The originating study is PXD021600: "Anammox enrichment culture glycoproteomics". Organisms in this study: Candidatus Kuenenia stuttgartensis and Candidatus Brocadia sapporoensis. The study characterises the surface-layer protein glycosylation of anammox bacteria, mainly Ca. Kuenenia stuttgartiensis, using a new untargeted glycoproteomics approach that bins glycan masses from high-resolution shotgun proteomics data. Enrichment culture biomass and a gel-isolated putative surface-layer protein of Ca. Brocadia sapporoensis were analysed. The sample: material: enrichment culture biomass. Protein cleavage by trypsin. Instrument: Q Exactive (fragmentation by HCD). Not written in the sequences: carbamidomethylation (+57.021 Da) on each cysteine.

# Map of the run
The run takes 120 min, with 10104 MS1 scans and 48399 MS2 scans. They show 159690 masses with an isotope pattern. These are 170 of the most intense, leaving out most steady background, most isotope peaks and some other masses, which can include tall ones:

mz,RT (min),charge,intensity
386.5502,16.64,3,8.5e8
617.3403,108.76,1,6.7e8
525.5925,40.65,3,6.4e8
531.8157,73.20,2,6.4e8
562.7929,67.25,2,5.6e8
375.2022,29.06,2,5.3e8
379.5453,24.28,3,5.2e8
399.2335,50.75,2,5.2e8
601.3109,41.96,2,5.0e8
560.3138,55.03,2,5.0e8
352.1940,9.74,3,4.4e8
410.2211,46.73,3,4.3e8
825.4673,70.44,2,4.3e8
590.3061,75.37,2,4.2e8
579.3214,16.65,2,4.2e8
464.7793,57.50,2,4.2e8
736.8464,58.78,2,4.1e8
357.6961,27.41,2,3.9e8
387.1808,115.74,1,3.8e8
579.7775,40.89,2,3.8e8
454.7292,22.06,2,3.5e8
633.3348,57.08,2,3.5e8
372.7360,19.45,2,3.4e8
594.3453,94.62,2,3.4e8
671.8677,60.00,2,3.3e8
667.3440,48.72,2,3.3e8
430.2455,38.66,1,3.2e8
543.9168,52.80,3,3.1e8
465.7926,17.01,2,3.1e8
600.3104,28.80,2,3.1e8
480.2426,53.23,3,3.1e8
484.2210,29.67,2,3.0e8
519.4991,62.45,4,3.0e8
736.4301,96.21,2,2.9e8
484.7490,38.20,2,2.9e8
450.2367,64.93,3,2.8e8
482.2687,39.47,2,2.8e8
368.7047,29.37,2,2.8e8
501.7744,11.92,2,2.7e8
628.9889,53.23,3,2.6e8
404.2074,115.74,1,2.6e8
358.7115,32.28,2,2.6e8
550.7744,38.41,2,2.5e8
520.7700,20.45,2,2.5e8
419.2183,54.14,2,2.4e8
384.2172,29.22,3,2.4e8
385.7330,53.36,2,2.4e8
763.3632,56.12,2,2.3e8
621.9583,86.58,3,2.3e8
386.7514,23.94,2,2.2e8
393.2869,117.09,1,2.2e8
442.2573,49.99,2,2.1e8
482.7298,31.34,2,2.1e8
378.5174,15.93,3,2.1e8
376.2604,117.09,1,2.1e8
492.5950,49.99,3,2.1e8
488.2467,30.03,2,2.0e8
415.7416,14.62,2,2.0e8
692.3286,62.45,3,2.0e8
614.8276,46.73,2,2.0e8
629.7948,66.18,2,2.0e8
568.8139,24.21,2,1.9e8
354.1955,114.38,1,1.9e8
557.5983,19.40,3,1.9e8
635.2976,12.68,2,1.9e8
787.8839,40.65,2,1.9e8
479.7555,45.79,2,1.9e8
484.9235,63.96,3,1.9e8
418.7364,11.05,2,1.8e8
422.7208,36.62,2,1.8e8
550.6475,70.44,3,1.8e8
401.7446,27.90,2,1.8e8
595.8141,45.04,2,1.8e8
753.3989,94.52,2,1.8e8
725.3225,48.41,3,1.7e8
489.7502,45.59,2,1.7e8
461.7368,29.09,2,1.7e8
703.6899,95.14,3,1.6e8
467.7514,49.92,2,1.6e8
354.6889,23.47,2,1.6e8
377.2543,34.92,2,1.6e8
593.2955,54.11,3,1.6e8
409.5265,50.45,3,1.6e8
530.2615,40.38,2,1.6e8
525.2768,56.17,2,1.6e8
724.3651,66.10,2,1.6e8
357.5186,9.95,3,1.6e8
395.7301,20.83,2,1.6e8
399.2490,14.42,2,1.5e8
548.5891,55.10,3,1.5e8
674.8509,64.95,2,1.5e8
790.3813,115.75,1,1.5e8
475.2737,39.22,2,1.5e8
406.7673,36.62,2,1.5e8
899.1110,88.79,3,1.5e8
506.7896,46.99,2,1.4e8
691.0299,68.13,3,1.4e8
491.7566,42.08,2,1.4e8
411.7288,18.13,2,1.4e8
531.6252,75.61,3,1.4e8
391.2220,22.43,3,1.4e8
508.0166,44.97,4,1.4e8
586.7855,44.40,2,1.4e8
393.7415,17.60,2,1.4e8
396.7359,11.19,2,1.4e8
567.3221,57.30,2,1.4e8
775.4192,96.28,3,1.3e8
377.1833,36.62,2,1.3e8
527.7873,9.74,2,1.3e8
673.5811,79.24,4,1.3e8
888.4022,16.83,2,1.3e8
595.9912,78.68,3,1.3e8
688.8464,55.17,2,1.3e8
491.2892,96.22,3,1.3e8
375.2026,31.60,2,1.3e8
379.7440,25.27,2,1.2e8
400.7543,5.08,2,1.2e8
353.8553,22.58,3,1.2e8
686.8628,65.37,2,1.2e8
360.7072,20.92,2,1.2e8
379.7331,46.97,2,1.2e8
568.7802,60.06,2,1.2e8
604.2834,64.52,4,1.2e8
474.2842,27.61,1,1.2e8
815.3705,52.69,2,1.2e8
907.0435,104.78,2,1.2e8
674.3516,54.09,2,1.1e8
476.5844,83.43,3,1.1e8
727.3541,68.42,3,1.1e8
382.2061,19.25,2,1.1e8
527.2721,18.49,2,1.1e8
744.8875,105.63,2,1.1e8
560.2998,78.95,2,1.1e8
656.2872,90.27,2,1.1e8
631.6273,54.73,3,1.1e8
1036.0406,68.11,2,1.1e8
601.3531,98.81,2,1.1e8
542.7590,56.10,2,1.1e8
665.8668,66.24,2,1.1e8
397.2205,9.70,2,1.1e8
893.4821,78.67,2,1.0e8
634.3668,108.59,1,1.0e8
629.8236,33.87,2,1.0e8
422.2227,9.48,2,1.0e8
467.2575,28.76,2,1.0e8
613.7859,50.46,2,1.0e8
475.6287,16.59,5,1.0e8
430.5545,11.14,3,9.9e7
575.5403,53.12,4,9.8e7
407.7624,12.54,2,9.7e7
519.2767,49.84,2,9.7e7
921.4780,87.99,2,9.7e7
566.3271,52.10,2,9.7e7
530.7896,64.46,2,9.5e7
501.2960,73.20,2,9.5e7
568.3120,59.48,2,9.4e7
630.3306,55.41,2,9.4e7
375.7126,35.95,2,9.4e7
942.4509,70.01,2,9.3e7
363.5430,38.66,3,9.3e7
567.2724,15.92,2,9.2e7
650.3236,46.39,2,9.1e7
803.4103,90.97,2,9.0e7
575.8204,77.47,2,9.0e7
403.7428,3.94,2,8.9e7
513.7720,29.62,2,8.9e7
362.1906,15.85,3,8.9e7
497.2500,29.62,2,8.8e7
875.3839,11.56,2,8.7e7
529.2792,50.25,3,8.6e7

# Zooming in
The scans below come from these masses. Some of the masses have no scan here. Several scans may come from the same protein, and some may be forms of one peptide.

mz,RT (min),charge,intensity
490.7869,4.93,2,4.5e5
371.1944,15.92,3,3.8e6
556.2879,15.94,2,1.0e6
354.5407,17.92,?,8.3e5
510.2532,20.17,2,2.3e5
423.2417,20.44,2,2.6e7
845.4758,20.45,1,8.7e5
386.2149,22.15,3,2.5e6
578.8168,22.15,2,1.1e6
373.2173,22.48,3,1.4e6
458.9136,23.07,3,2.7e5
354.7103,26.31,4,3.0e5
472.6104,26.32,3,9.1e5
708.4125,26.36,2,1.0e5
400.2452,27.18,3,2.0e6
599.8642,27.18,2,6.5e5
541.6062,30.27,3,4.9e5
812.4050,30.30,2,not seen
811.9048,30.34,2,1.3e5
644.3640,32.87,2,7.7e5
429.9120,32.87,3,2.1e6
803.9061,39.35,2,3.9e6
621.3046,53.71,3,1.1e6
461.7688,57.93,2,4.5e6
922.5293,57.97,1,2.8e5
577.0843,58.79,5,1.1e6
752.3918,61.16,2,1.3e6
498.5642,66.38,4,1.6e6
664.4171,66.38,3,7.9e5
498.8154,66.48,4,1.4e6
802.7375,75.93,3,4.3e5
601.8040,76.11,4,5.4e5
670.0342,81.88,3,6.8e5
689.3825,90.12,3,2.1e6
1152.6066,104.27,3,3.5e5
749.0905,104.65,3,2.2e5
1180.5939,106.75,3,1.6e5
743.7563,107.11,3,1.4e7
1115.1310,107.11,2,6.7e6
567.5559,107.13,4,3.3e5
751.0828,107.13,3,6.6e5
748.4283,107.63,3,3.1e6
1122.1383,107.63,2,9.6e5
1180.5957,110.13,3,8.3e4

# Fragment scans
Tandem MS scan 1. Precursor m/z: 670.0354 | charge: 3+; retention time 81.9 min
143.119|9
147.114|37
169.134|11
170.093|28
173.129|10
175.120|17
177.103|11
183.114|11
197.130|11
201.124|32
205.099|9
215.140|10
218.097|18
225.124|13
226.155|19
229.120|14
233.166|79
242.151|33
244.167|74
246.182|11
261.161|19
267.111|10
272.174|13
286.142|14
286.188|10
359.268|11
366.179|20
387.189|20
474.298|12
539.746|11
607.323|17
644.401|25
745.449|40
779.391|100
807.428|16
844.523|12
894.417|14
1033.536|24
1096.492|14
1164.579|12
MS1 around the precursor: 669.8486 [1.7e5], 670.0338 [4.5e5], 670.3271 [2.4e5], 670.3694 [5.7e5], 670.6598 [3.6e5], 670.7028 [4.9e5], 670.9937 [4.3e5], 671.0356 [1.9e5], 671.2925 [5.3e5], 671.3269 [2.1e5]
Possible identities: {"LQVEHPVTEMVTGIDLVK": 0.99}
Source protein: Biotin carboxylase (accC, Q1Q0S1, Kuenenia stuttgartiensis)
Fragment matches: 745.449 [y7], 147.114 [y1], 242.151 [b2], 644.401 [y6], 1033.536 [b9], 366.179 [internal-VEH], 387.189 [internal-TGID], 607.323 [b5], 286.142 [internal-GID], 225.124 [b2-NH3], 844.523 [y8], 1164.579 [b10], 474.298 [y4], 246.182 [y2], 359.268 [y3]

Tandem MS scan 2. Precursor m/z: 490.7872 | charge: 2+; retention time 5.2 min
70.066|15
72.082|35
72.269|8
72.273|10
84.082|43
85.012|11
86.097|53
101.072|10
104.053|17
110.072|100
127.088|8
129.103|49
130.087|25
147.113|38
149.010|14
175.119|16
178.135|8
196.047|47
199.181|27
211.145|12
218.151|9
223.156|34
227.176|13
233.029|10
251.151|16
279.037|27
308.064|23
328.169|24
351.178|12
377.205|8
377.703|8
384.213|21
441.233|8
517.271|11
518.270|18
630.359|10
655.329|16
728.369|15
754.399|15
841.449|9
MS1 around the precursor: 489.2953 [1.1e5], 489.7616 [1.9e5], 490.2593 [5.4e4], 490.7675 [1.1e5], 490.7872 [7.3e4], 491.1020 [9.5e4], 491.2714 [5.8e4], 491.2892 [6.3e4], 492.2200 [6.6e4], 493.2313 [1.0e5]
Possible identities: {"LIVHQNTR": 0.95}
Source protein: Biotin carboxylase (accC, Q1Q0S1, Kuenenia stuttgartiensis)
Fragment matches: 110.072 [imm H], 86.097 [imm L/I], 72.082 [imm V], 199.181 [a2], 328.169 [y5++], 518.270 [y4], 175.119 [y1], 655.329 [y5], 754.399 [y6], 227.176 [b2], 101.072 [imm Q], 377.703 [y6++]

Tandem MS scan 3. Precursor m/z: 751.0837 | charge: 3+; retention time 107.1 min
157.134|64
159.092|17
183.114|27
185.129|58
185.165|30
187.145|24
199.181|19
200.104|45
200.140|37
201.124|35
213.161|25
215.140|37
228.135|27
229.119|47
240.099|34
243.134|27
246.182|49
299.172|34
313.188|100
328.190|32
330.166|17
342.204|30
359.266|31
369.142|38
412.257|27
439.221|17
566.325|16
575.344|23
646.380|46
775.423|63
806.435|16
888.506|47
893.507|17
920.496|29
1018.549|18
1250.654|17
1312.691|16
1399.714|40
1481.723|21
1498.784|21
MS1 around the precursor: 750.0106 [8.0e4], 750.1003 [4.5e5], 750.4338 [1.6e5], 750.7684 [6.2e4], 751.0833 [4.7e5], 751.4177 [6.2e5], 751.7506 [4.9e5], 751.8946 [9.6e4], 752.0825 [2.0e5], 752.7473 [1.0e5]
Possible identities: unknown

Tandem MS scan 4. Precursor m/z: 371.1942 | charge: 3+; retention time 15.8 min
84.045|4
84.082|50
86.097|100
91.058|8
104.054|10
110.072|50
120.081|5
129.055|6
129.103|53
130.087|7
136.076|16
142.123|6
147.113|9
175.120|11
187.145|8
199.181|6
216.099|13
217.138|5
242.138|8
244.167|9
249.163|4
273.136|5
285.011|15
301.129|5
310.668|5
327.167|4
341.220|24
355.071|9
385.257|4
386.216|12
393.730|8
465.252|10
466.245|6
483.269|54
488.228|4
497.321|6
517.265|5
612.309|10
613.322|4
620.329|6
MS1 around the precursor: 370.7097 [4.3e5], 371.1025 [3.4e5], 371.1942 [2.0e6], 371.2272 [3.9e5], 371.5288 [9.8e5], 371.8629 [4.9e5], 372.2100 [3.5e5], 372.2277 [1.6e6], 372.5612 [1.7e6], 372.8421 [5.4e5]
Possible identities: {"ITNYHPPGGR": 0.90}
Source protein: Biotin carboxylase (accC, Q1Q0S1, Kuenenia stuttgartiensis)
Fragment matches: 86.097 [imm L/I], 483.269 [y5], 110.072 [imm H], 136.076 [imm Y], 216.099 [internal-TN], 386.216 [y4], 175.120 [y1], 242.138 [y5++], 187.145 [a2], 466.245 [y5-NH3], 620.329 [y6], 310.668 [y6++], 301.129 [internal-YH], 273.136 [internal-YH-CO]

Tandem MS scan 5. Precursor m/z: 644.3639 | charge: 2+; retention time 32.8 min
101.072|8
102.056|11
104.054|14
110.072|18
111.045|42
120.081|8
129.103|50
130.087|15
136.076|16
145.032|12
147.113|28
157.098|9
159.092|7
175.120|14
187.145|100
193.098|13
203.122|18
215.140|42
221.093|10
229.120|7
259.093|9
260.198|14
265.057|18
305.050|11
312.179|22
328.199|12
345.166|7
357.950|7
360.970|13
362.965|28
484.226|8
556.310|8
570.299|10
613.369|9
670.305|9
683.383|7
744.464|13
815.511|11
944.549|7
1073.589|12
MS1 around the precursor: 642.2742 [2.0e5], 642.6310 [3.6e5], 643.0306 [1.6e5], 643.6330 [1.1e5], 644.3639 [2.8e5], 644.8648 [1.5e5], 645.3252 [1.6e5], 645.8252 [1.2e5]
Possible identities: {"TLEEAGAKVEIK": 0.99}
Source protein: Large ribosomal subunit protein bL12 (rplL, Q1Q129, Kuenenia stuttgartiensis)
Fragment matches: 187.145 [a2], 129.103 [y1-H2O], 215.140 [b2], 147.113 [y1], 130.087 [y1-NH3], 260.198 [y2], 744.464 [y7], 1073.589 [y10], 328.199 [internal-AGAK], 102.056 [imm E], 944.549 [y9]

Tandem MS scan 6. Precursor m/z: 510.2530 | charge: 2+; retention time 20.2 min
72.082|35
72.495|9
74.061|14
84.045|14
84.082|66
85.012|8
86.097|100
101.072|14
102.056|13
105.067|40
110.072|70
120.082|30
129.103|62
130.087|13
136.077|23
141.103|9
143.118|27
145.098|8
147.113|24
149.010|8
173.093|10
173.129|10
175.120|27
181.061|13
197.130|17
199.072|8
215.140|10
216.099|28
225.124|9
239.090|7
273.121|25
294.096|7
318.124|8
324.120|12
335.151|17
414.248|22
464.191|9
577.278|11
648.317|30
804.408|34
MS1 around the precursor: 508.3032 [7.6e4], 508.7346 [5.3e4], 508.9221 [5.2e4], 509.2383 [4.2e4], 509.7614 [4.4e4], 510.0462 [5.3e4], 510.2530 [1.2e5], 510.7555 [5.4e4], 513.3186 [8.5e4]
Possible identities: {"SQGVAIECR": 0.99}
Source protein: Biotin carboxylase (accC, Q1Q0S1, Kuenenia stuttgartiensis)
Fragment matches: 86.097 [imm L/I], 72.082 [imm V], 804.408 [y7], 648.317 [y5], 216.099 [b2], 175.120 [y1], 273.121 [b3], 335.151 [y2], 84.045 [imm E-H2O], 101.072 [imm Q], 102.056 [imm E], 577.278 [y4], 464.191 [y3], 199.072 [b2-NH3], 318.124 [y2-NH3]

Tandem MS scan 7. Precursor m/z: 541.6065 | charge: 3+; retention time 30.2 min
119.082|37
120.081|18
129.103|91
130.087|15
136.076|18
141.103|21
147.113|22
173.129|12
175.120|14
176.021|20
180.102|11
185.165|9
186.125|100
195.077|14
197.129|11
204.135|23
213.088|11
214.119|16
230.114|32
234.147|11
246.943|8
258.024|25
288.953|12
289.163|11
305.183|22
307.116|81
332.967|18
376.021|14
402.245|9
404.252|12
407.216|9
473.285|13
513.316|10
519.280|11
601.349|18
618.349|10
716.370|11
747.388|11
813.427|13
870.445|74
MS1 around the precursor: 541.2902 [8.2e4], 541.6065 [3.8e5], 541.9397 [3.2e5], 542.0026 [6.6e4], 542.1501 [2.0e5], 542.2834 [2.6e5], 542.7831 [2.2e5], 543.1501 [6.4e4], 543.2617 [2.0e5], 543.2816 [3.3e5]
Possible identities: {"TQIM(ox)EEKEVDVTGK": 0.99}
Source protein: Large ribosomal subunit protein bL12 (rplL, Q1Q129, Kuenenia stuttgartiensis)
Fragment matches: 186.125 [y2-H2O], 129.103 [y1-H2O], 230.114 [b2], 204.135 [y2], 147.113 [y1], 305.183 [y3], 130.087 [y1-NH3], 404.252 [y4], 747.388 [y7], 213.088 [b2-NH3], 519.280 [y5], 618.349 [y6]

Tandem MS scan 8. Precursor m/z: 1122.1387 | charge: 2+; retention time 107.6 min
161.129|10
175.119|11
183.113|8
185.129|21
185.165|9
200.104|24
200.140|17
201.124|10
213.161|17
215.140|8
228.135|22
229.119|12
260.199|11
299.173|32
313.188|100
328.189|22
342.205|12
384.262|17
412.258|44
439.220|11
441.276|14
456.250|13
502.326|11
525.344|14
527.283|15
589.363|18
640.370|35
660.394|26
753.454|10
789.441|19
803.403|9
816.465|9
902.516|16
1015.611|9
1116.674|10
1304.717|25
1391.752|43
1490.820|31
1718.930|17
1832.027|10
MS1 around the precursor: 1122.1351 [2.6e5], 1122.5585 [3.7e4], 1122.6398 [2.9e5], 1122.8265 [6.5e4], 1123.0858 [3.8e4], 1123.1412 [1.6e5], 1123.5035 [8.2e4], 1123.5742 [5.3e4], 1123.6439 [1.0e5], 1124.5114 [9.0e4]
Possible identities: not identified

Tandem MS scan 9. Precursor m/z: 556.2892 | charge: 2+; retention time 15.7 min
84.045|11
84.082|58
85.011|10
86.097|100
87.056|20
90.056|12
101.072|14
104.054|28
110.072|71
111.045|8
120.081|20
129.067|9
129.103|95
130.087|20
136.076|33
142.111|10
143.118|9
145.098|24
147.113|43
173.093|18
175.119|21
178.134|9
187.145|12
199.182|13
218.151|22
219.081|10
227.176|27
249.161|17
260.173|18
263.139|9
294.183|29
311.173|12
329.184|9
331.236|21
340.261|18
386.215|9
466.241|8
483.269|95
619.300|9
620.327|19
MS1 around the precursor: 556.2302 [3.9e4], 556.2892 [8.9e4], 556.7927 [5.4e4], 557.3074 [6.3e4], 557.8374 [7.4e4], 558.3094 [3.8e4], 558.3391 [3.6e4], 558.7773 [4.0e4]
Same neutral mass as scan 4, in a different charge state and at about the same time. Shared peaks include that scan's y1, y4, y5 and y6.
Possible identities: {"ITNYHPPGGR": 0.99}
Source protein: Biotin carboxylase (accC, Q1Q0S1, Kuenenia stuttgartiensis)
Fragment matches: 86.097 [imm L/I], 483.269 [y5], 110.072 [imm H], 136.076 [imm Y], 175.119 [y1], 87.056 [imm N], 620.327 [y6], 187.145 [a2], 311.173 [b3-H2O], 329.184 [b3], 386.215 [y4], 466.241 [y5-NH3]

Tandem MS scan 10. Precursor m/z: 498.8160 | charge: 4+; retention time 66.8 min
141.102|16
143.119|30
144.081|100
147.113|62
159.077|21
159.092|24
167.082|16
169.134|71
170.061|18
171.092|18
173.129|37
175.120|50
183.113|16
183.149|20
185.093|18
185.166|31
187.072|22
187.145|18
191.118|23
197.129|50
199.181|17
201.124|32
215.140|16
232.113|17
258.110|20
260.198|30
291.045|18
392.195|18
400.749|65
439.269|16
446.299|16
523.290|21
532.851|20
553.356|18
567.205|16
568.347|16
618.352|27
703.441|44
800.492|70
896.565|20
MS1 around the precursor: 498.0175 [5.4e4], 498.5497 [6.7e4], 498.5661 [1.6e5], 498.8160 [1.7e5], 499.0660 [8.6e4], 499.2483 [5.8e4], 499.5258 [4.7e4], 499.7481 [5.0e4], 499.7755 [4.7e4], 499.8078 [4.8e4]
Possible identities: {"KIAIENKVPVVPGSLSVIK at M+1": 0.90}
Source protein: Biotin carboxylase (accC, Q1Q0S1, Kuenenia stuttgartiensis)
Fragment matches: 800.492 [y8], 400.749 [y8++], 147.113 [y1], 703.441 [y7], 260.198 [y2], 896.565 [b8], 439.269 [internal-NKVP], 215.140 [y4-NH3++], 446.299 [y4]

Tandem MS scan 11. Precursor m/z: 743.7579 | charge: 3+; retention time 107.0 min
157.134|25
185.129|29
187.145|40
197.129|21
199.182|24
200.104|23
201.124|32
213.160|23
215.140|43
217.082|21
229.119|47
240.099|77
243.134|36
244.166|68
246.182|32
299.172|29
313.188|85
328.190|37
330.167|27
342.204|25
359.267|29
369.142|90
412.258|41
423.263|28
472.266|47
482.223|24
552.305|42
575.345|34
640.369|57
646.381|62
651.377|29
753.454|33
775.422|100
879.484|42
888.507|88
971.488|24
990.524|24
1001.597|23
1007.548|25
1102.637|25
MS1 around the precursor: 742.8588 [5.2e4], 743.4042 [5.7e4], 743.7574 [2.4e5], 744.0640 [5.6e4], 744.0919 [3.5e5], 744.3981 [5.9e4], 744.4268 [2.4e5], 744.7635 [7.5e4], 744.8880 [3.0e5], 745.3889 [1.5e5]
Possible identities: {"IAQVLDIVSGMTLLEASELVK": 0.99}
Source protein: Large ribosomal subunit protein bL12 (rplL, Q1Q129, Kuenenia stuttgartiensis)
Fragment matches: 775.422 [y7], 888.507 [y8], 313.188 [b3], 646.381 [y6], 640.369 [b6], 229.119 [internal-LD], 215.140 [internal-TL], 412.258 [b4], 187.145 [internal-TL-CO], 328.190 [internal-VLD], 243.134 [internal-LE], 575.345 [y5], 753.454 [b7], 201.124 [internal-LD-CO], 246.182 [y2], 359.267 [y3], 185.129 [b2], 299.172 [internal-AQV], 330.167 [internal-SEL], 342.204 [internal-LDI], 157.134 [a2], 1102.637 [y10], 200.104 [internal-AQ], 213.160 [internal-VL], 1001.597 [y9], 217.082 [internal-SE], 197.129 [internal-TL-H2O]

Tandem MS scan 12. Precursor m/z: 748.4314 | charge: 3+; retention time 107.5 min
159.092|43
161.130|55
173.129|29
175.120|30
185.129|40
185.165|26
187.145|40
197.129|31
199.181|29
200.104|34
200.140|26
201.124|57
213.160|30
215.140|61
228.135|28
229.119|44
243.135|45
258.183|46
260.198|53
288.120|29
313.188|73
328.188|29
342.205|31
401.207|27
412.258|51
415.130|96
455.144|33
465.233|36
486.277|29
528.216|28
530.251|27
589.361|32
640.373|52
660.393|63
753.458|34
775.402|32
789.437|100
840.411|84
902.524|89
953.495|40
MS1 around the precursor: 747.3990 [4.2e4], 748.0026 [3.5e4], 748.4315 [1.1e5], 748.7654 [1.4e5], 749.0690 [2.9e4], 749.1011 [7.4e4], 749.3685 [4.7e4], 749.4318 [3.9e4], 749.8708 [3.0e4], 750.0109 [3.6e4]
Possible identities: not identified

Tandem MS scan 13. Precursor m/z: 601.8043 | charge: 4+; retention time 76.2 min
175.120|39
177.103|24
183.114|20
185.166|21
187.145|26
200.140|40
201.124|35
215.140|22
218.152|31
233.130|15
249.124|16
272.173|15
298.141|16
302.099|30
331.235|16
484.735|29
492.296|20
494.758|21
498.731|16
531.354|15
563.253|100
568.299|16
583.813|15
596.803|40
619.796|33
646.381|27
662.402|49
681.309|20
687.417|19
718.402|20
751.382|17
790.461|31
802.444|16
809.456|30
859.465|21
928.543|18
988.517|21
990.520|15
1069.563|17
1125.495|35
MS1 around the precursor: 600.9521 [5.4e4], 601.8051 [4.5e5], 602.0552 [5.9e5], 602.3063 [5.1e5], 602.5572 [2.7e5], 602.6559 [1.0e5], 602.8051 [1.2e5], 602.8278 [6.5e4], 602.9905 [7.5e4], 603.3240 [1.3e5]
Possible identities: {"VDSHIHSGYEIPPYYDSLIAK": 0.90}
Source protein: Biotin carboxylase (accC, Q1Q0S1, Kuenenia stuttgartiensis)
Fragment matches: 563.253 [b10++], 200.140 [y2-H2O], 201.124 [y2-NH3], 1125.495 [b10], 619.796 [b11++], 218.152 [y2], 809.456 [y7], 646.381 [y6], 1069.563 [y9], 498.731 [b9++], 331.235 [y3], 583.813 [y10++], 531.354 [y5]

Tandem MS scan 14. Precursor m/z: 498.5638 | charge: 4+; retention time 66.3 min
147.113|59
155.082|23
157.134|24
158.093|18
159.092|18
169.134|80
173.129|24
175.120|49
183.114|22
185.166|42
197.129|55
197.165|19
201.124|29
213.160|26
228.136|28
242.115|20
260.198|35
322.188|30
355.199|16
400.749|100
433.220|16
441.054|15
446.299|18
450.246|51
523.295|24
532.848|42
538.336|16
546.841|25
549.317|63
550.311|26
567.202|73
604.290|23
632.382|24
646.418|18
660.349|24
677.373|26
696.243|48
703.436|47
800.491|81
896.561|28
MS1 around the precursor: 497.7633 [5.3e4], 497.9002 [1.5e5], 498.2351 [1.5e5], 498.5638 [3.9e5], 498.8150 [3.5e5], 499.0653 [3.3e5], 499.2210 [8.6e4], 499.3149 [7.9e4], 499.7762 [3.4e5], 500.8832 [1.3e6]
Possible identities: {"KIAIENKVPVVPGSLSVIK": 0.90}
Source protein: Biotin carboxylase (accC, Q1Q0S1, Kuenenia stuttgartiensis)
Fragment matches: 400.749 [y8++], 800.491 [y8], 147.113 [y1], 703.436 [y7], 260.198 [y2], 896.561 [b8], 546.841 [b10++], 242.115 [internal-PGS], 646.418 [y6], 446.299 [y4], 355.199 [internal-PGSL], 538.336 [b10-NH3++]

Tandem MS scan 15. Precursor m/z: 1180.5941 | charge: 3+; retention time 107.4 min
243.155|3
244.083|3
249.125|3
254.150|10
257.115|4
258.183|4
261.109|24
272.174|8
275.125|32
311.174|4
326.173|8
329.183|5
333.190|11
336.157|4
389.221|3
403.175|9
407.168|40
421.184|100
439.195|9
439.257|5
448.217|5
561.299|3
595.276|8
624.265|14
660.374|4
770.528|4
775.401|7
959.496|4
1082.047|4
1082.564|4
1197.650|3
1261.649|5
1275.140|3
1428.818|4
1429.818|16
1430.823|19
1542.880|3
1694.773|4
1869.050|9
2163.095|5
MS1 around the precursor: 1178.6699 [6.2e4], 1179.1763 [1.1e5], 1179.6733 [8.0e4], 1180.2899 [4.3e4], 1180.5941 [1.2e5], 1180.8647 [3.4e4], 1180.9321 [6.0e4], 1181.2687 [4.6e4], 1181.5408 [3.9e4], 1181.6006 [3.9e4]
Possible identities: {"FGVSASAVAAMPVGMPMAGAGAAVEEEKTSFDVILK at M+1": 0.45, "something unlisted": 0.55}
Source protein: Large ribosomal subunit protein bL12 (rplL, Q1Q129, Kuenenia stuttgartiensis), if the peptide is right
Fragment matches: 2163.095 [y21], 1082.047 [y21++], 959.496 [y19-NH3++]

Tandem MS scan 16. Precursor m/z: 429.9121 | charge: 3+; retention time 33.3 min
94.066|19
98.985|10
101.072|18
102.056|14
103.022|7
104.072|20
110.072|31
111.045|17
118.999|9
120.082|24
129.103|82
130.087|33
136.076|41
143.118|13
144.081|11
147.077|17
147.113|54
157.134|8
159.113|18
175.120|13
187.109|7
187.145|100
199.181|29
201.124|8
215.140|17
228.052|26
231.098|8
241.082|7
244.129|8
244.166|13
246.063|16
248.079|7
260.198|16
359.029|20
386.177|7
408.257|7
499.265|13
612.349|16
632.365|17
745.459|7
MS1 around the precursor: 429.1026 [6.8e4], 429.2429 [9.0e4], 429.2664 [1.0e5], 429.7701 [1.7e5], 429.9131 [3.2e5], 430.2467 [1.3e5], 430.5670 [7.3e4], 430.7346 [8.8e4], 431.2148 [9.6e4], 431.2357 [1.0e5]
Same neutral mass as scan 5, at another charge. Shared peaks include that scan's b2, y1 and y2.
Possible identities: {"TLEEAGAKVEIK": 0.85, "something unlisted": 0.15}
Source protein: Large ribosomal subunit protein bL12 (rplL, Q1Q129, Kuenenia stuttgartiensis)
Fragment matches: 187.145 [a2], 129.103 [y1-H2O], 147.113 [y1], 130.087 [y1-NH3], 215.140 [b2], 260.198 [y2], 102.056 [imm E], 408.257 [y8++]

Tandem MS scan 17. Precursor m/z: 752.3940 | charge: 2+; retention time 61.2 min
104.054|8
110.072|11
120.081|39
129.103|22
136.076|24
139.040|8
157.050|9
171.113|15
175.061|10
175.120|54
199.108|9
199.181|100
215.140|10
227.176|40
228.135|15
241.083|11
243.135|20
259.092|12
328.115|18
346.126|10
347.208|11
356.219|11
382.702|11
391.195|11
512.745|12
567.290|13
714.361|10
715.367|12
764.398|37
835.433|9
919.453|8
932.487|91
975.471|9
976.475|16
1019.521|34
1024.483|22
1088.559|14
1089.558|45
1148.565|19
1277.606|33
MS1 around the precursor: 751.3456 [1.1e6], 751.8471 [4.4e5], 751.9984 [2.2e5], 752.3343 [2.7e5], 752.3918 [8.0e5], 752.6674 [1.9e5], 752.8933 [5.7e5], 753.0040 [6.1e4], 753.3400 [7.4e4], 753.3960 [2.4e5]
Possible identities: {"LIEESPAPYITDR": 0.99}
Source protein: Biotin carboxylase (accC, Q1Q0S1, Kuenenia stuttgartiensis)
Fragment matches: 199.181 [a2], 932.487 [y8], 175.120 [y1], 227.176 [b2], 764.398 [y6], 1019.521 [y9], 1277.606 [y11], 136.076 [imm Y], 243.135 [internal-IE], 1148.565 [y10], 328.115 [internal-EES-H2O], 259.092 [internal-EE], 382.702 [y6++], 356.219 [b3], 391.195 [y3], 241.083 [internal-EE-H2O], 346.126 [internal-EES], 215.140 [internal-IT], 835.433 [y7]

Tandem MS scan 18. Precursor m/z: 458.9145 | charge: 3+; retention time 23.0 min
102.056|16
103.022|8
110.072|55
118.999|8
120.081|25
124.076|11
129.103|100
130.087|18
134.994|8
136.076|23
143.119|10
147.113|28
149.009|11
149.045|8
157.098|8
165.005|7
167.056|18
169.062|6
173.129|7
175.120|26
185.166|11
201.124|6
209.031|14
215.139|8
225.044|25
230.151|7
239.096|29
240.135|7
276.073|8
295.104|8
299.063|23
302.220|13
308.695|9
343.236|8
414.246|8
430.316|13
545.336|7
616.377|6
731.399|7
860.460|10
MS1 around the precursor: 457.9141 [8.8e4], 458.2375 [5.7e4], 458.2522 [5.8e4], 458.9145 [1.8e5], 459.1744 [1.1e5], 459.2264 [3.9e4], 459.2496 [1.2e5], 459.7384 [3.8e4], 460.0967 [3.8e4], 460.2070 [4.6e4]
Possible identities: {"EGVTKEDADK(me)IR": 0.25, "something unlisted": 0.75}
Source protein: Large ribosomal subunit protein bL12 (rplL, Q1Q129, Kuenenia stuttgartiensis), if the peptide is right
Fragment matches: 175.120 [y1], 102.056 [a1], 430.316 [y3], 860.460 [y7], 308.695 [y5++], 731.399 [y6], 545.336 [y4], 616.377 [y5], 169.062 [b2-H2O]

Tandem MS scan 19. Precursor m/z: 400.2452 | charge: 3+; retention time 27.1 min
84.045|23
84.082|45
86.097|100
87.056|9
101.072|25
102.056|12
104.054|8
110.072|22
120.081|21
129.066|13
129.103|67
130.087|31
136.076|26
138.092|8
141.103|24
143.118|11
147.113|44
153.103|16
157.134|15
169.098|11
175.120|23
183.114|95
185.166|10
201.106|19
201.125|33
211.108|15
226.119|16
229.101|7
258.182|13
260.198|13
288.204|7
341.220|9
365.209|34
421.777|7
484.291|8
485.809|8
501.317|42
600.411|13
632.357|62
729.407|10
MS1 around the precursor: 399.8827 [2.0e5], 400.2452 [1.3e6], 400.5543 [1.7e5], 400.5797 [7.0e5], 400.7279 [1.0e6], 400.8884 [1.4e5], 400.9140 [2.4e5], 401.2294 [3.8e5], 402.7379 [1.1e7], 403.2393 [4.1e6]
Possible identities: {"EVGANKIQVIK": 0.99}
Source protein: Large ribosomal subunit protein bL12 (rplL, Q1Q129, Kuenenia stuttgartiensis)
Fragment matches: 86.097 [imm L/I], 129.103 [y1-H2O], 84.082 [imm K-NH3], 147.113 [y1], 201.125 [a2], 130.087 [y1-NH3], 101.072 [imm Q], 84.045 [imm E-H2O], 211.108 [b2-H2O], 260.198 [y2], 600.411 [y5], 102.056 [a1], 87.056 [imm N], 341.220 [internal-IQV], 484.291 [internal-NKIQ], 485.809 [y9++], 421.777 [y7++]

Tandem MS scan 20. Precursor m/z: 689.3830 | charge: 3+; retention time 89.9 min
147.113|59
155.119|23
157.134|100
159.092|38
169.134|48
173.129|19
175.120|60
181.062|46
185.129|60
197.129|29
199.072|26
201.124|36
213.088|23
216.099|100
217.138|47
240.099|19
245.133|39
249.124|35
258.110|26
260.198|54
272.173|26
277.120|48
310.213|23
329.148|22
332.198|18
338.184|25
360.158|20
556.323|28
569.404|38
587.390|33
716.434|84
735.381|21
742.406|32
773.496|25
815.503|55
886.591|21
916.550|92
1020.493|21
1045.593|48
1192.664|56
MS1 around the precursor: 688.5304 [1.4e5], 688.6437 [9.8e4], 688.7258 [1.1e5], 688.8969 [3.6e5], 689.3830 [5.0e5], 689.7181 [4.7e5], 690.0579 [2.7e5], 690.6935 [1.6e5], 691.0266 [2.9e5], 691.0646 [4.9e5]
Possible identities: {"SQQEALSVAHEIGFPVIIK": 0.90}
Source protein: Biotin carboxylase (accC, Q1Q0S1, Kuenenia stuttgartiensis)
Fragment matches: 216.099 [b2], 147.113 [y1], 260.198 [y2], 569.404 [y5], 199.072 [b2-NH3], 773.496 [y7]

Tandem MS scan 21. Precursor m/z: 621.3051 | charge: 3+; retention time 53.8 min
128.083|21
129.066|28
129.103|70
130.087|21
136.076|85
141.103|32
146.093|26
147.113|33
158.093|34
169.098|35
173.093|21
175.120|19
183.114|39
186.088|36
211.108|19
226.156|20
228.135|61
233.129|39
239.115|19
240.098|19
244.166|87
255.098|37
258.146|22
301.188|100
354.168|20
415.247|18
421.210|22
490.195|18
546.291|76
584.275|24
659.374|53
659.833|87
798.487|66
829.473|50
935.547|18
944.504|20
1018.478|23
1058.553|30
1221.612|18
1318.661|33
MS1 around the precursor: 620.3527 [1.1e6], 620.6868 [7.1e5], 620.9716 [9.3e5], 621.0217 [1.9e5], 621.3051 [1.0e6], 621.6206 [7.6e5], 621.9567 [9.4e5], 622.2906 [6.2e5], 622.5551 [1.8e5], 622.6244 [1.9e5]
Possible identities: {"INAEDPYNDFRPQPGK at M+1": 0.98}
Source protein: Biotin carboxylase (accC, Q1Q0S1, Kuenenia stuttgartiensis)
Fragment matches: 301.188 [y3], 659.833 [y11++], 136.076 [imm Y], 129.103 [y1-H2O], 228.135 [b2], 829.473 [y7], 1318.661 [y11], 147.113 [y1], 130.087 [y1-NH3], 944.504 [y8], 211.108 [b2-NH3], 490.195 [internal-DPYN], 1221.612 [y10]

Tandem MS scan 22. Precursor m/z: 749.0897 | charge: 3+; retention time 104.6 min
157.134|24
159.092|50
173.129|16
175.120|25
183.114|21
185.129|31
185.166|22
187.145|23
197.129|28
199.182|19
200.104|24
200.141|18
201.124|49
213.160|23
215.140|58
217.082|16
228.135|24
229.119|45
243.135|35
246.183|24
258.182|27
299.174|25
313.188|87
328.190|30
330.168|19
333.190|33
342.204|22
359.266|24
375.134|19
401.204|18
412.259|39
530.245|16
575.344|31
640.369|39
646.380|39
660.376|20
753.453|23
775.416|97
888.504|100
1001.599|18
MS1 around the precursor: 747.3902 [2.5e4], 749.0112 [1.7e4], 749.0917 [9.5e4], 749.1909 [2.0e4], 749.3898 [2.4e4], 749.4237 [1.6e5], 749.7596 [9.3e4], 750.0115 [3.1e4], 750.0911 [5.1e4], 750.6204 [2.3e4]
Relative to scan 11, the neutral mass is about 16.00 Da heavier. The peaks in common include scan 11's b7, y2, y3, y5, y6, y7, y8 and y9.
Possible identities: {"IAQVLDIVSGM(ox)TLLEASELVK": 0.99}
Source protein: Large ribosomal subunit protein bL12 (rplL, Q1Q129, Kuenenia stuttgartiensis)
Fragment matches: 888.504 [y8], 775.416 [y7], 313.188 [b3], 215.140 [internal-TL], 201.124 [internal-LD-CO], 229.119 [internal-LD], 640.369 [b6], 412.259 [b4], 646.380 [y6], 243.135 [internal-LE], 575.344 [y5], 185.129 [b2], 328.190 [internal-VLD], 197.129 [internal-TL-H2O], 299.174 [internal-AQV], 228.135 [internal-QV], 200.104 [internal-AQ], 246.183 [y2], 359.266 [y3], 157.134 [a2], 187.145 [internal-TL-CO], 213.160 [internal-VL], 753.453 [b7], 185.166 [internal-VL-CO], 342.204 [internal-LDI], 330.168 [internal-SEL], 401.204 [internal-LEAS], 200.141 [internal-QV-CO], 1001.599 [y9], 217.082 [internal-SE]

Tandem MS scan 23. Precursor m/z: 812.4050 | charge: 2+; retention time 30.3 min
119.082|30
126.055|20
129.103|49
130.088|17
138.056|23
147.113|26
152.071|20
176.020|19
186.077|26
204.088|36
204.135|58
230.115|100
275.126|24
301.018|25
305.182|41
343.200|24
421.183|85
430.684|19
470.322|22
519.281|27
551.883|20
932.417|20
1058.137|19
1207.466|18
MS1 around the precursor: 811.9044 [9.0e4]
Possible identities: {"TQIM(ox)EEKEVDVTGK at M+1": 0.90}
Source protein: Large ribosomal subunit protein bL12 (rplL, Q1Q129, Kuenenia stuttgartiensis)
Fragment matches: 230.115 [b2], 204.135 [y2], 129.103 [y1-H2O], 305.182 [y3], 519.281 [y5], 147.113 [y1], 343.200 [b3], 130.088 [y1-NH3]

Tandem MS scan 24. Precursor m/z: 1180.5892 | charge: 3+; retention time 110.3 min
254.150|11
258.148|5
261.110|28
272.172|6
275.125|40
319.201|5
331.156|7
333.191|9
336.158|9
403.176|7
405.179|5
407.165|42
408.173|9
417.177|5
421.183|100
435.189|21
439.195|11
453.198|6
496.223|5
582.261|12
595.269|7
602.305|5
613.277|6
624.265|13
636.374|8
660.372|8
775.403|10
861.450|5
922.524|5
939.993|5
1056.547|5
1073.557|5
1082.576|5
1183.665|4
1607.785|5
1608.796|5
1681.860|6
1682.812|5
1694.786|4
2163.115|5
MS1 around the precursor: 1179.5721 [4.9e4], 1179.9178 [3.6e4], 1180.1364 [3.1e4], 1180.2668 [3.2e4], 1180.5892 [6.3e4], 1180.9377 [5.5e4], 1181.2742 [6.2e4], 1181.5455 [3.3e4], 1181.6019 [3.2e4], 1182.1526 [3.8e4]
Possible identities: {"FGVSASAVAAMPVGMPMAGAGAAVEEEKTSFDVILK at M+1": 0.60, "something unlisted": 0.40}
Source protein: Large ribosomal subunit protein bL12 (rplL, Q1Q129, Kuenenia stuttgartiensis), if the peptide is right
Fragment matches: 2163.115 [y21], 1073.557 [y21-NH3++], 602.305 [b7-H2O], 861.450 [b10], 922.524 [y8]

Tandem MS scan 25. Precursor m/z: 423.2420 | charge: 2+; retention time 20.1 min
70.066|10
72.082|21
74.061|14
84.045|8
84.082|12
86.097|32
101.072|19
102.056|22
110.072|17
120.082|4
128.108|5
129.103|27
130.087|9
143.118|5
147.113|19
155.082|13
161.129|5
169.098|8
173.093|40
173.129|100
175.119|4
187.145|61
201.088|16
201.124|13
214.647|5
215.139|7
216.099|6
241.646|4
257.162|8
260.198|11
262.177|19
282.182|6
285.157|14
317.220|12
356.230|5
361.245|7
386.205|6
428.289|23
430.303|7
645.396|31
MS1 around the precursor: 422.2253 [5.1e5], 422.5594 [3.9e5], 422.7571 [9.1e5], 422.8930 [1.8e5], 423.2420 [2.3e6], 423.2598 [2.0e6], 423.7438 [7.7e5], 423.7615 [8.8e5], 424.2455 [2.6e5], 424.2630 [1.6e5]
Possible identities: {"AETNLGLK": 0.99}
Source protein: Large ribosomal subunit protein bL12 (rplL, Q1Q129, Kuenenia stuttgartiensis)
Fragment matches: 173.093 [a2], 86.097 [imm L/I], 645.396 [y6], 129.103 [y1-H2O], 102.056 [imm E], 147.113 [y1], 201.088 [b2], 285.157 [internal-NLG], 74.061 [imm T], 317.220 [y3], 84.082 [imm K-NH3], 260.198 [y2], 130.087 [y1-NH3], 84.045 [imm E-H2O], 430.303 [y4], 386.205 [internal-TNLG]

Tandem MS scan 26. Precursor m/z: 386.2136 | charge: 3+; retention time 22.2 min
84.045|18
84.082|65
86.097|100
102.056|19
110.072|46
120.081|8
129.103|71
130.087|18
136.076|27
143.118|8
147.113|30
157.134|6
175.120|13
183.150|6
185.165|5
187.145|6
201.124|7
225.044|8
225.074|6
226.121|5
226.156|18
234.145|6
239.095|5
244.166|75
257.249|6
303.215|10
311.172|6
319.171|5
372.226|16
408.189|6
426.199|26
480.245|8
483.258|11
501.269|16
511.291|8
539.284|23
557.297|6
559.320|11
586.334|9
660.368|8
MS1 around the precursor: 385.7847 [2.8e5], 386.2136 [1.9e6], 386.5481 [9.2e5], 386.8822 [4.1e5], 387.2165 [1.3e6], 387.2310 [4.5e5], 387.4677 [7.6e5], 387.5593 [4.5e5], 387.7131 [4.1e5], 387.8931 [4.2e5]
Possible identities: {"EAKDLVEGAPK": 0.99}
Source protein: Large ribosomal subunit protein bL12 (rplL, Q1Q129, Kuenenia stuttgartiensis)
Fragment matches: 86.097 [imm L/I], 244.166 [y2], 129.103 [y1-H2O], 84.082 [imm K-NH3], 147.113 [y1], 426.199 [b4-H2O], 539.284 [b5-H2O], 102.056 [a1], 130.087 [y1-NH3], 84.045 [imm E-H2O], 226.156 [y2-H2O], 372.226 [y4], 501.269 [y5], 483.258 [y5-H2O], 557.297 [b5], 311.172 [b3-H2O], 226.121 [internal-GAP]

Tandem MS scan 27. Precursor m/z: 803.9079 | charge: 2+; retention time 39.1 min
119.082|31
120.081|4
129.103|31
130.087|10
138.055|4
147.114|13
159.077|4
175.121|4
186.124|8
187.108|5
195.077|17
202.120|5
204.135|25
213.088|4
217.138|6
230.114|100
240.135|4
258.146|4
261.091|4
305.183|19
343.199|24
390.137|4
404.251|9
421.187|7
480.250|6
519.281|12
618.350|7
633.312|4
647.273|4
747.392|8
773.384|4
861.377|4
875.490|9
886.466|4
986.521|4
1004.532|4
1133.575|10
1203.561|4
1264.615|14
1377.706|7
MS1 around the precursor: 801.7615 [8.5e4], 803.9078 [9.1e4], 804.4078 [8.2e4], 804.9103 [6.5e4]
Relative to scan 7, this peptide measures about 16.00 Da lighter. The peaks in common include that scan's b2, y1, y2, y3, y4, y5, y6 and y7.
Possible identities: {"TQIMEEKEVDVTGK": 0.99}
Source protein: Large ribosomal subunit protein bL12 (rplL, Q1Q129, Kuenenia stuttgartiensis)
Fragment matches: 230.114 [b2], 129.103 [y1-H2O], 204.135 [y2], 343.199 [b3], 305.183 [y3], 1264.615 [y11], 147.114 [y1], 519.281 [y5], 1133.575 [y10], 130.087 [y1-NH3], 404.251 [y4], 875.490 [y8], 747.392 [y7], 186.124 [y2-H2O], 1377.706 [y12], 618.350 [y6], 187.108 [y2-NH3], 202.120 [a2], 261.091 [internal-ME], 258.146 [internal-EK], 986.521 [y9-H2O], 159.077 [internal-TG], 1004.532 [y9], 213.088 [b2-NH3], 390.137 [internal-MEE], 240.135 [internal-EK-H2O], 1203.561 [b10]

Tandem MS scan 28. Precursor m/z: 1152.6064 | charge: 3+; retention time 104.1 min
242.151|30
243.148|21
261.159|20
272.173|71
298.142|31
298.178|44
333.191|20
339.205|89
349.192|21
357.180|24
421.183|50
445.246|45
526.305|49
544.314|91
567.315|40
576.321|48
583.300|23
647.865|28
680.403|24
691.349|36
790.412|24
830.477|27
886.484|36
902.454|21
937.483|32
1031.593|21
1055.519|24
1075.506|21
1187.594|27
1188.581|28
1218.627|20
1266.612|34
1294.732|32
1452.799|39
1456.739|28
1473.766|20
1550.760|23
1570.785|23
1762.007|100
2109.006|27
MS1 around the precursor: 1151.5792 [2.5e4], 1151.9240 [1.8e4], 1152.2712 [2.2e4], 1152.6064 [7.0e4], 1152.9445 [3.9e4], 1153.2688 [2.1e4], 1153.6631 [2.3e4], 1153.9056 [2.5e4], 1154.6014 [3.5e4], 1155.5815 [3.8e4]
Possible identities: {"TTIPLQLDLITHPQFAN(deam)GNINTNFVDNLMAK at M+1": 0.45, "TTIPLQLDLITHPQFANGNINTNFVDNLMAK at M+2": 0.40, "something unlisted": 0.15}
Source protein: Biotin carboxylase (accC, Q1Q0S1, Kuenenia stuttgartiensis)
Fragment matches for the leading candidate: 339.205 [internal-PLQ], 576.321 [y5], 445.246 [y4-NH3], 298.178 [b3-H2O], 567.315 [internal-PLQLD], 691.349 [y6], 886.484 [b16-H2O++], 1266.612 [y11], 937.483 [y8], 1456.739 [y26-NH3++], 2109.006 [y19], 790.412 [y7], 680.403 [internal-PLQLDL], 357.180 [internal-QLD], 1550.760 [y14], 349.192 [y3]

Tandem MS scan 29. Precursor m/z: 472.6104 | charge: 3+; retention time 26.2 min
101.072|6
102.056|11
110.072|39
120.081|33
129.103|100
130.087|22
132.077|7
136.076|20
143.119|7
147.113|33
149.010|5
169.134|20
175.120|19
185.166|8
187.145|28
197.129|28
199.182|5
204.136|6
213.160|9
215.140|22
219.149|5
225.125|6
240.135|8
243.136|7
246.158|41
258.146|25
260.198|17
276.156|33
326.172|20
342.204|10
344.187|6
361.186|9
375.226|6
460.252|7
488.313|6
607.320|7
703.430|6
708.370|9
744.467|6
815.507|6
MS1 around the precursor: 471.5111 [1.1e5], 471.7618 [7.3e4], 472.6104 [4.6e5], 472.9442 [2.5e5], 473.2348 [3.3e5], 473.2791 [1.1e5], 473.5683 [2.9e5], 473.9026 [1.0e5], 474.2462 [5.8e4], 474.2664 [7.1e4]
Relative to scan 5, this peptide measures about 128.10 Da heavier. The peaks in common include that scan's y1, y2 and y7.
Possible identities: {"KTLEEAGAKVEIK": 0.90}
Source protein: Large ribosomal subunit protein bL12 (rplL, Q1Q129, Kuenenia stuttgartiensis)
Fragment matches: 129.103 [y1-H2O], 147.113 [y1], 130.087 [y1-NH3], 260.198 [y2], 102.056 [imm E], 488.313 [y4], 744.467 [y7], 815.507 [y8]

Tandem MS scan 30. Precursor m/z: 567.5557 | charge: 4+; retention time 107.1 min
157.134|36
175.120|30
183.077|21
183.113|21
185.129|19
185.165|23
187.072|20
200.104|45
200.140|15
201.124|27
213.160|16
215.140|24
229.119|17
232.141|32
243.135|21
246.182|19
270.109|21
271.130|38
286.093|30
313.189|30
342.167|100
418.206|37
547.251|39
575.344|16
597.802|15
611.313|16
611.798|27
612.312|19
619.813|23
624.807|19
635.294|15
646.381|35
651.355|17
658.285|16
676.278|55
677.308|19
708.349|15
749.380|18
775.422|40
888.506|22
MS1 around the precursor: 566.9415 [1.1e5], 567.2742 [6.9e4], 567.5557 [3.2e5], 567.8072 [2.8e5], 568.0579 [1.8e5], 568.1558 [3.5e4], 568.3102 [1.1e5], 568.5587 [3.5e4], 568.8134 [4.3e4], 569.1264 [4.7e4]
Possible identities: {"IAQVLDIVSGMTLLEASELVK plus a potassium ion in place of a proton (+37.956 Da), site not determined": 0.40, "something unlisted": 0.60}
Source protein: Large ribosomal subunit protein bL12 (rplL, Q1Q129, Kuenenia stuttgartiensis), if the peptide is right
Fragment matches: 775.422 [y7], 157.134 [a2], 646.381 [y6], 313.189 [b3], 888.506 [y8], 185.129 [b2], 246.182 [y2], 575.344 [y5]

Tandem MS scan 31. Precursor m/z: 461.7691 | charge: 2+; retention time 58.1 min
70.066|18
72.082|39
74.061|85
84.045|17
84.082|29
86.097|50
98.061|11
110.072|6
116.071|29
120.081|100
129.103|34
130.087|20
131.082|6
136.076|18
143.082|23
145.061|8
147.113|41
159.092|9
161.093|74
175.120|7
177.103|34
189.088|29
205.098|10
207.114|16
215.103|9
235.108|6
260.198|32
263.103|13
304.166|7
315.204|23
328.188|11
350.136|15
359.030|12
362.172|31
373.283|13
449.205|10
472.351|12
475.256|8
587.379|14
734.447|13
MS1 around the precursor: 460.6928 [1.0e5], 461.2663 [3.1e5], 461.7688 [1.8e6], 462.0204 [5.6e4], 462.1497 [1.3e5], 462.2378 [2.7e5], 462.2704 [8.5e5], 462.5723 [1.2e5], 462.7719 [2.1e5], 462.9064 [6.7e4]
Possible identities: {"TSFDVILK": 0.99}
Source protein: Large ribosomal subunit protein bL12 (rplL, Q1Q129, Kuenenia stuttgartiensis)
Fragment matches: 120.081 [imm F], 74.061 [a1], 161.093 [a2], 86.097 [imm L/I], 147.113 [y1], 72.082 [imm V], 129.103 [y1-H2O], 260.198 [y2], 362.172 [internal-FDV], 189.088 [b2], 84.082 [imm K-NH3], 130.087 [y1-NH3], 207.114 [internal-SF-CO], 350.136 [internal-SFD], 587.379 [y5], 263.103 [internal-FD], 734.447 [y6], 373.283 [y3], 472.351 [y4], 328.188 [internal-DVI], 449.205 [internal-SFDV], 215.103 [internal-DV], 475.256 [internal-FDVI], 235.108 [internal-SF]

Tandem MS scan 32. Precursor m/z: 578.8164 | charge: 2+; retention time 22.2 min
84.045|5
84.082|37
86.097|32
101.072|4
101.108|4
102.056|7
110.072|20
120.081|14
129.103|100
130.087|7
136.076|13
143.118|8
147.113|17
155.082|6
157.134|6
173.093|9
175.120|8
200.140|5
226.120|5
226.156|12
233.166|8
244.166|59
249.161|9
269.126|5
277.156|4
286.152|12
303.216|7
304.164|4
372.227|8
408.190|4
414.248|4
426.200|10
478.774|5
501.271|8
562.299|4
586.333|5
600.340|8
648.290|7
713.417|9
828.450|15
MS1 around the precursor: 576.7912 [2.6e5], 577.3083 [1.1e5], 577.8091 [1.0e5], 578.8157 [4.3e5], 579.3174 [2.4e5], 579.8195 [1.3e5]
Same neutral mass as scan 26, in a different charge state and at about the same time. Shared peaks include that scan's y1, y2, y4 and y5.
Possible identities: {"EAKDLVEGAPK": 0.99}
Source protein: Large ribosomal subunit protein bL12 (rplL, Q1Q129, Kuenenia stuttgartiensis)
Fragment matches: 129.103 [y1-H2O], 244.166 [y2], 84.082 [imm K-NH3], 86.097 [imm L/I], 147.113 [y1], 828.450 [y8], 226.156 [y2-H2O], 426.200 [b4-H2O], 173.093 [a2], 713.417 [y7], 600.340 [y6], 372.227 [y4], 501.271 [y5], 102.056 [a1], 130.087 [y1-NH3], 226.120 [internal-GAP], 478.774 [y9++], 84.045 [imm E-H2O], 101.108 [imm K]

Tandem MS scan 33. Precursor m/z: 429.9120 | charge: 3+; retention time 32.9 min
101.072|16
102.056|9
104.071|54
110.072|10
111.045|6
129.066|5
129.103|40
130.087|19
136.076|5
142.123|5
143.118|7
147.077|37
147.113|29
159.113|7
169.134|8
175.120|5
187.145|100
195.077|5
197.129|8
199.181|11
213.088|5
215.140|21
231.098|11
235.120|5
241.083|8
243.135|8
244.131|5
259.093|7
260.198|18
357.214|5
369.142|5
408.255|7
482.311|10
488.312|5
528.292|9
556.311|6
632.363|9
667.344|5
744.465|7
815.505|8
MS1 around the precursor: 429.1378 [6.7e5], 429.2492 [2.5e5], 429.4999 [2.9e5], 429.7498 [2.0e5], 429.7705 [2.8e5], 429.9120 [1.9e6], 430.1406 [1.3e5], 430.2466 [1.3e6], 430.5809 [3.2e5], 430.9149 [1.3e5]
Same precursor as scan 16 and at about the same time. Shared peaks include that scan's b2, y1, y2 and y8++.
Possible identities: {"TLEEAGAKVEIK": 0.99}
Source protein: Large ribosomal subunit protein bL12 (rplL, Q1Q129, Kuenenia stuttgartiensis)
Fragment matches: 187.145 [a2], 129.103 [y1-H2O], 147.113 [y1], 215.140 [b2], 130.087 [y1-NH3], 260.198 [y2], 101.072 [internal-AG-CO], 231.098 [internal-EE-CO], 102.056 [imm E], 528.292 [y10-H2O++], 243.135 [internal-LE], 815.505 [y8], 197.129 [b2-H2O], 241.083 [internal-EE-H2O], 744.465 [y7], 408.255 [y8++], 259.093 [internal-EE], 488.312 [y4], 129.066 [internal-AG], 357.214 [internal-KVE]

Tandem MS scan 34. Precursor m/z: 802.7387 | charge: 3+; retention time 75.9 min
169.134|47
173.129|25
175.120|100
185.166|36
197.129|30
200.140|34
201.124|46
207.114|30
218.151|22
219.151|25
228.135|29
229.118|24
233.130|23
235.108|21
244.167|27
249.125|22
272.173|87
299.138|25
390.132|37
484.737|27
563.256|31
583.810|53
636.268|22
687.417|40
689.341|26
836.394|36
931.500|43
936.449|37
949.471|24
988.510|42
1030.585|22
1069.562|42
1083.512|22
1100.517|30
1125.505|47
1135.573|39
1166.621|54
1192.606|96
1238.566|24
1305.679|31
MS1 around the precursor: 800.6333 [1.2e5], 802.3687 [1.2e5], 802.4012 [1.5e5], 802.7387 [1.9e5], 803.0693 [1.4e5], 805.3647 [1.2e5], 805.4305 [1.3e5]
Possible identities: {"VDSHIHSGYEIPPYYDSLIAK at M+2": 0.90}
Source protein: Biotin carboxylase (accC, Q1Q0S1, Kuenenia stuttgartiensis)
Fragment matches: 1166.621 [y10], 583.810 [y10++], 1125.505 [b10], 201.124 [y2-NH3], 1069.562 [y9], 200.140 [y2-H2O], 563.256 [b10++], 689.341 [b6], 218.151 [y2], 636.268 [internal-PPYYD]

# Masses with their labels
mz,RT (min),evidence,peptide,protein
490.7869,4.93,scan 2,LIVHQNTR,accC
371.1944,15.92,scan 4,ITNYHPPGGR,accC
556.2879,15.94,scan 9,ITNYHPPGGR,accC
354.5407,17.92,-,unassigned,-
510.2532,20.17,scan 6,SQGVAIECR,accC
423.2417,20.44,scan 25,AETNLGLK,rplL
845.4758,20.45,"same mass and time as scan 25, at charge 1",AETNLGLK,rplL
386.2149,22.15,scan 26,EAKDLVEGAPK,rplL
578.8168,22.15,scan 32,EAKDLVEGAPK,rplL
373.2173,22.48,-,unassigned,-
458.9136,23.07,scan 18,EGVTKEDADK(me)IR (only a guess),"rplL, if the peptide is right"
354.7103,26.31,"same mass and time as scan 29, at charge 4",KTLEEAGAKVEIK,rplL
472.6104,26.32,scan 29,KTLEEAGAKVEIK,rplL
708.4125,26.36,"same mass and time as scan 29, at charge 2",KTLEEAGAKVEIK,rplL
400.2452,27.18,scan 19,EVGANKIQVIK,rplL
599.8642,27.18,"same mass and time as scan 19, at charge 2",EVGANKIQVIK,rplL
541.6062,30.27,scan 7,TQIM(ox)EEKEVDVTGK,rplL
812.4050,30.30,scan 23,TQIM(ox)EEKEVDVTGK at M+1,rplL
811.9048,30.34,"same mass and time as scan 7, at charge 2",TQIM(ox)EEKEVDVTGK,rplL
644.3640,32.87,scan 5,TLEEAGAKVEIK,rplL
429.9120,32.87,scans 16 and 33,TLEEAGAKVEIK,rplL
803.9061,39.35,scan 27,TQIMEEKEVDVTGK,rplL
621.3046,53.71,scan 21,INAEDPYNDFRPQPGK at M+1,accC
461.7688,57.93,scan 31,TSFDVILK,rplL
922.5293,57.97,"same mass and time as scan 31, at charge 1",TSFDVILK,rplL
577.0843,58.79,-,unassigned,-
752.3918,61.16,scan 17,LIEESPAPYITDR,accC
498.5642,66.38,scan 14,KIAIENKVPVVPGSLSVIK,accC
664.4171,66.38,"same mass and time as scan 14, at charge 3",KIAIENKVPVVPGSLSVIK,accC
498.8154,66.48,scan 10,KIAIENKVPVVPGSLSVIK at M+1,accC
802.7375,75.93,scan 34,VDSHIHSGYEIPPYYDSLIAK at M+2,accC
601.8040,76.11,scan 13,VDSHIHSGYEIPPYYDSLIAK,accC
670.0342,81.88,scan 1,LQVEHPVTEMVTGIDLVK,accC
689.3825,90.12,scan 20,SQQEALSVAHEIGFPVIIK,accC
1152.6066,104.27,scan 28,TTIPLQLDLITHPQFAN(deam)GNINTNFVDNLMAK at M+1 (uncertain),accC
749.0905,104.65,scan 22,IAQVLDIVSGM(ox)TLLEASELVK,rplL
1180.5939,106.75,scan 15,FGVSASAVAAMPVGMPMAGAGAAVEEEKTSFDVILK at M+1 (only a guess),"rplL, if the peptide is right"
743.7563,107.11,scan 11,IAQVLDIVSGMTLLEASELVK,rplL
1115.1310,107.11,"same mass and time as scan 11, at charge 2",IAQVLDIVSGMTLLEASELVK,rplL
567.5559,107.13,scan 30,"IAQVLDIVSGMTLLEASELVK and a potassium ion in place of a proton (+37.956 Da), position not fixed by the fragments (only a guess)","rplL, if the peptide is right"
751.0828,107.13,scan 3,unassigned,-
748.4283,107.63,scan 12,unassigned,-
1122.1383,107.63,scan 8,unassigned,-
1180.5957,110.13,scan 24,FGVSASAVAAMPVGMPMAGAGAAVEEEKTSFDVILK at M+1 (uncertain),"rplL, if the peptide is right"

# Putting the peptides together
- Scans 1, 2, 4, 6, 9, 10, 13, 14, 17, 20, 21, 28 and 34: 10 peptides of Biotin carboxylase (accC, Q1Q0S1, Kuenenia stuttgartiensis). These scans cover residues 121-158, 238-250, 293-310, 330-364, 368-396 and 417-447 of its 448 residues.
- Scans 5, 7, 11, 16, 19, 22, 23, 25, 26, 27, 29, 31, 32 and 33: 8 peptides of Large ribosomal subunit protein bL12 (rplL, Q1Q129, Kuenenia stuttgartiensis). These scans cover residues 2-36, 70-88, 92-110 and 126-138 of its 138 residues. Scans 15, 18, 24 and 30 may belong here too.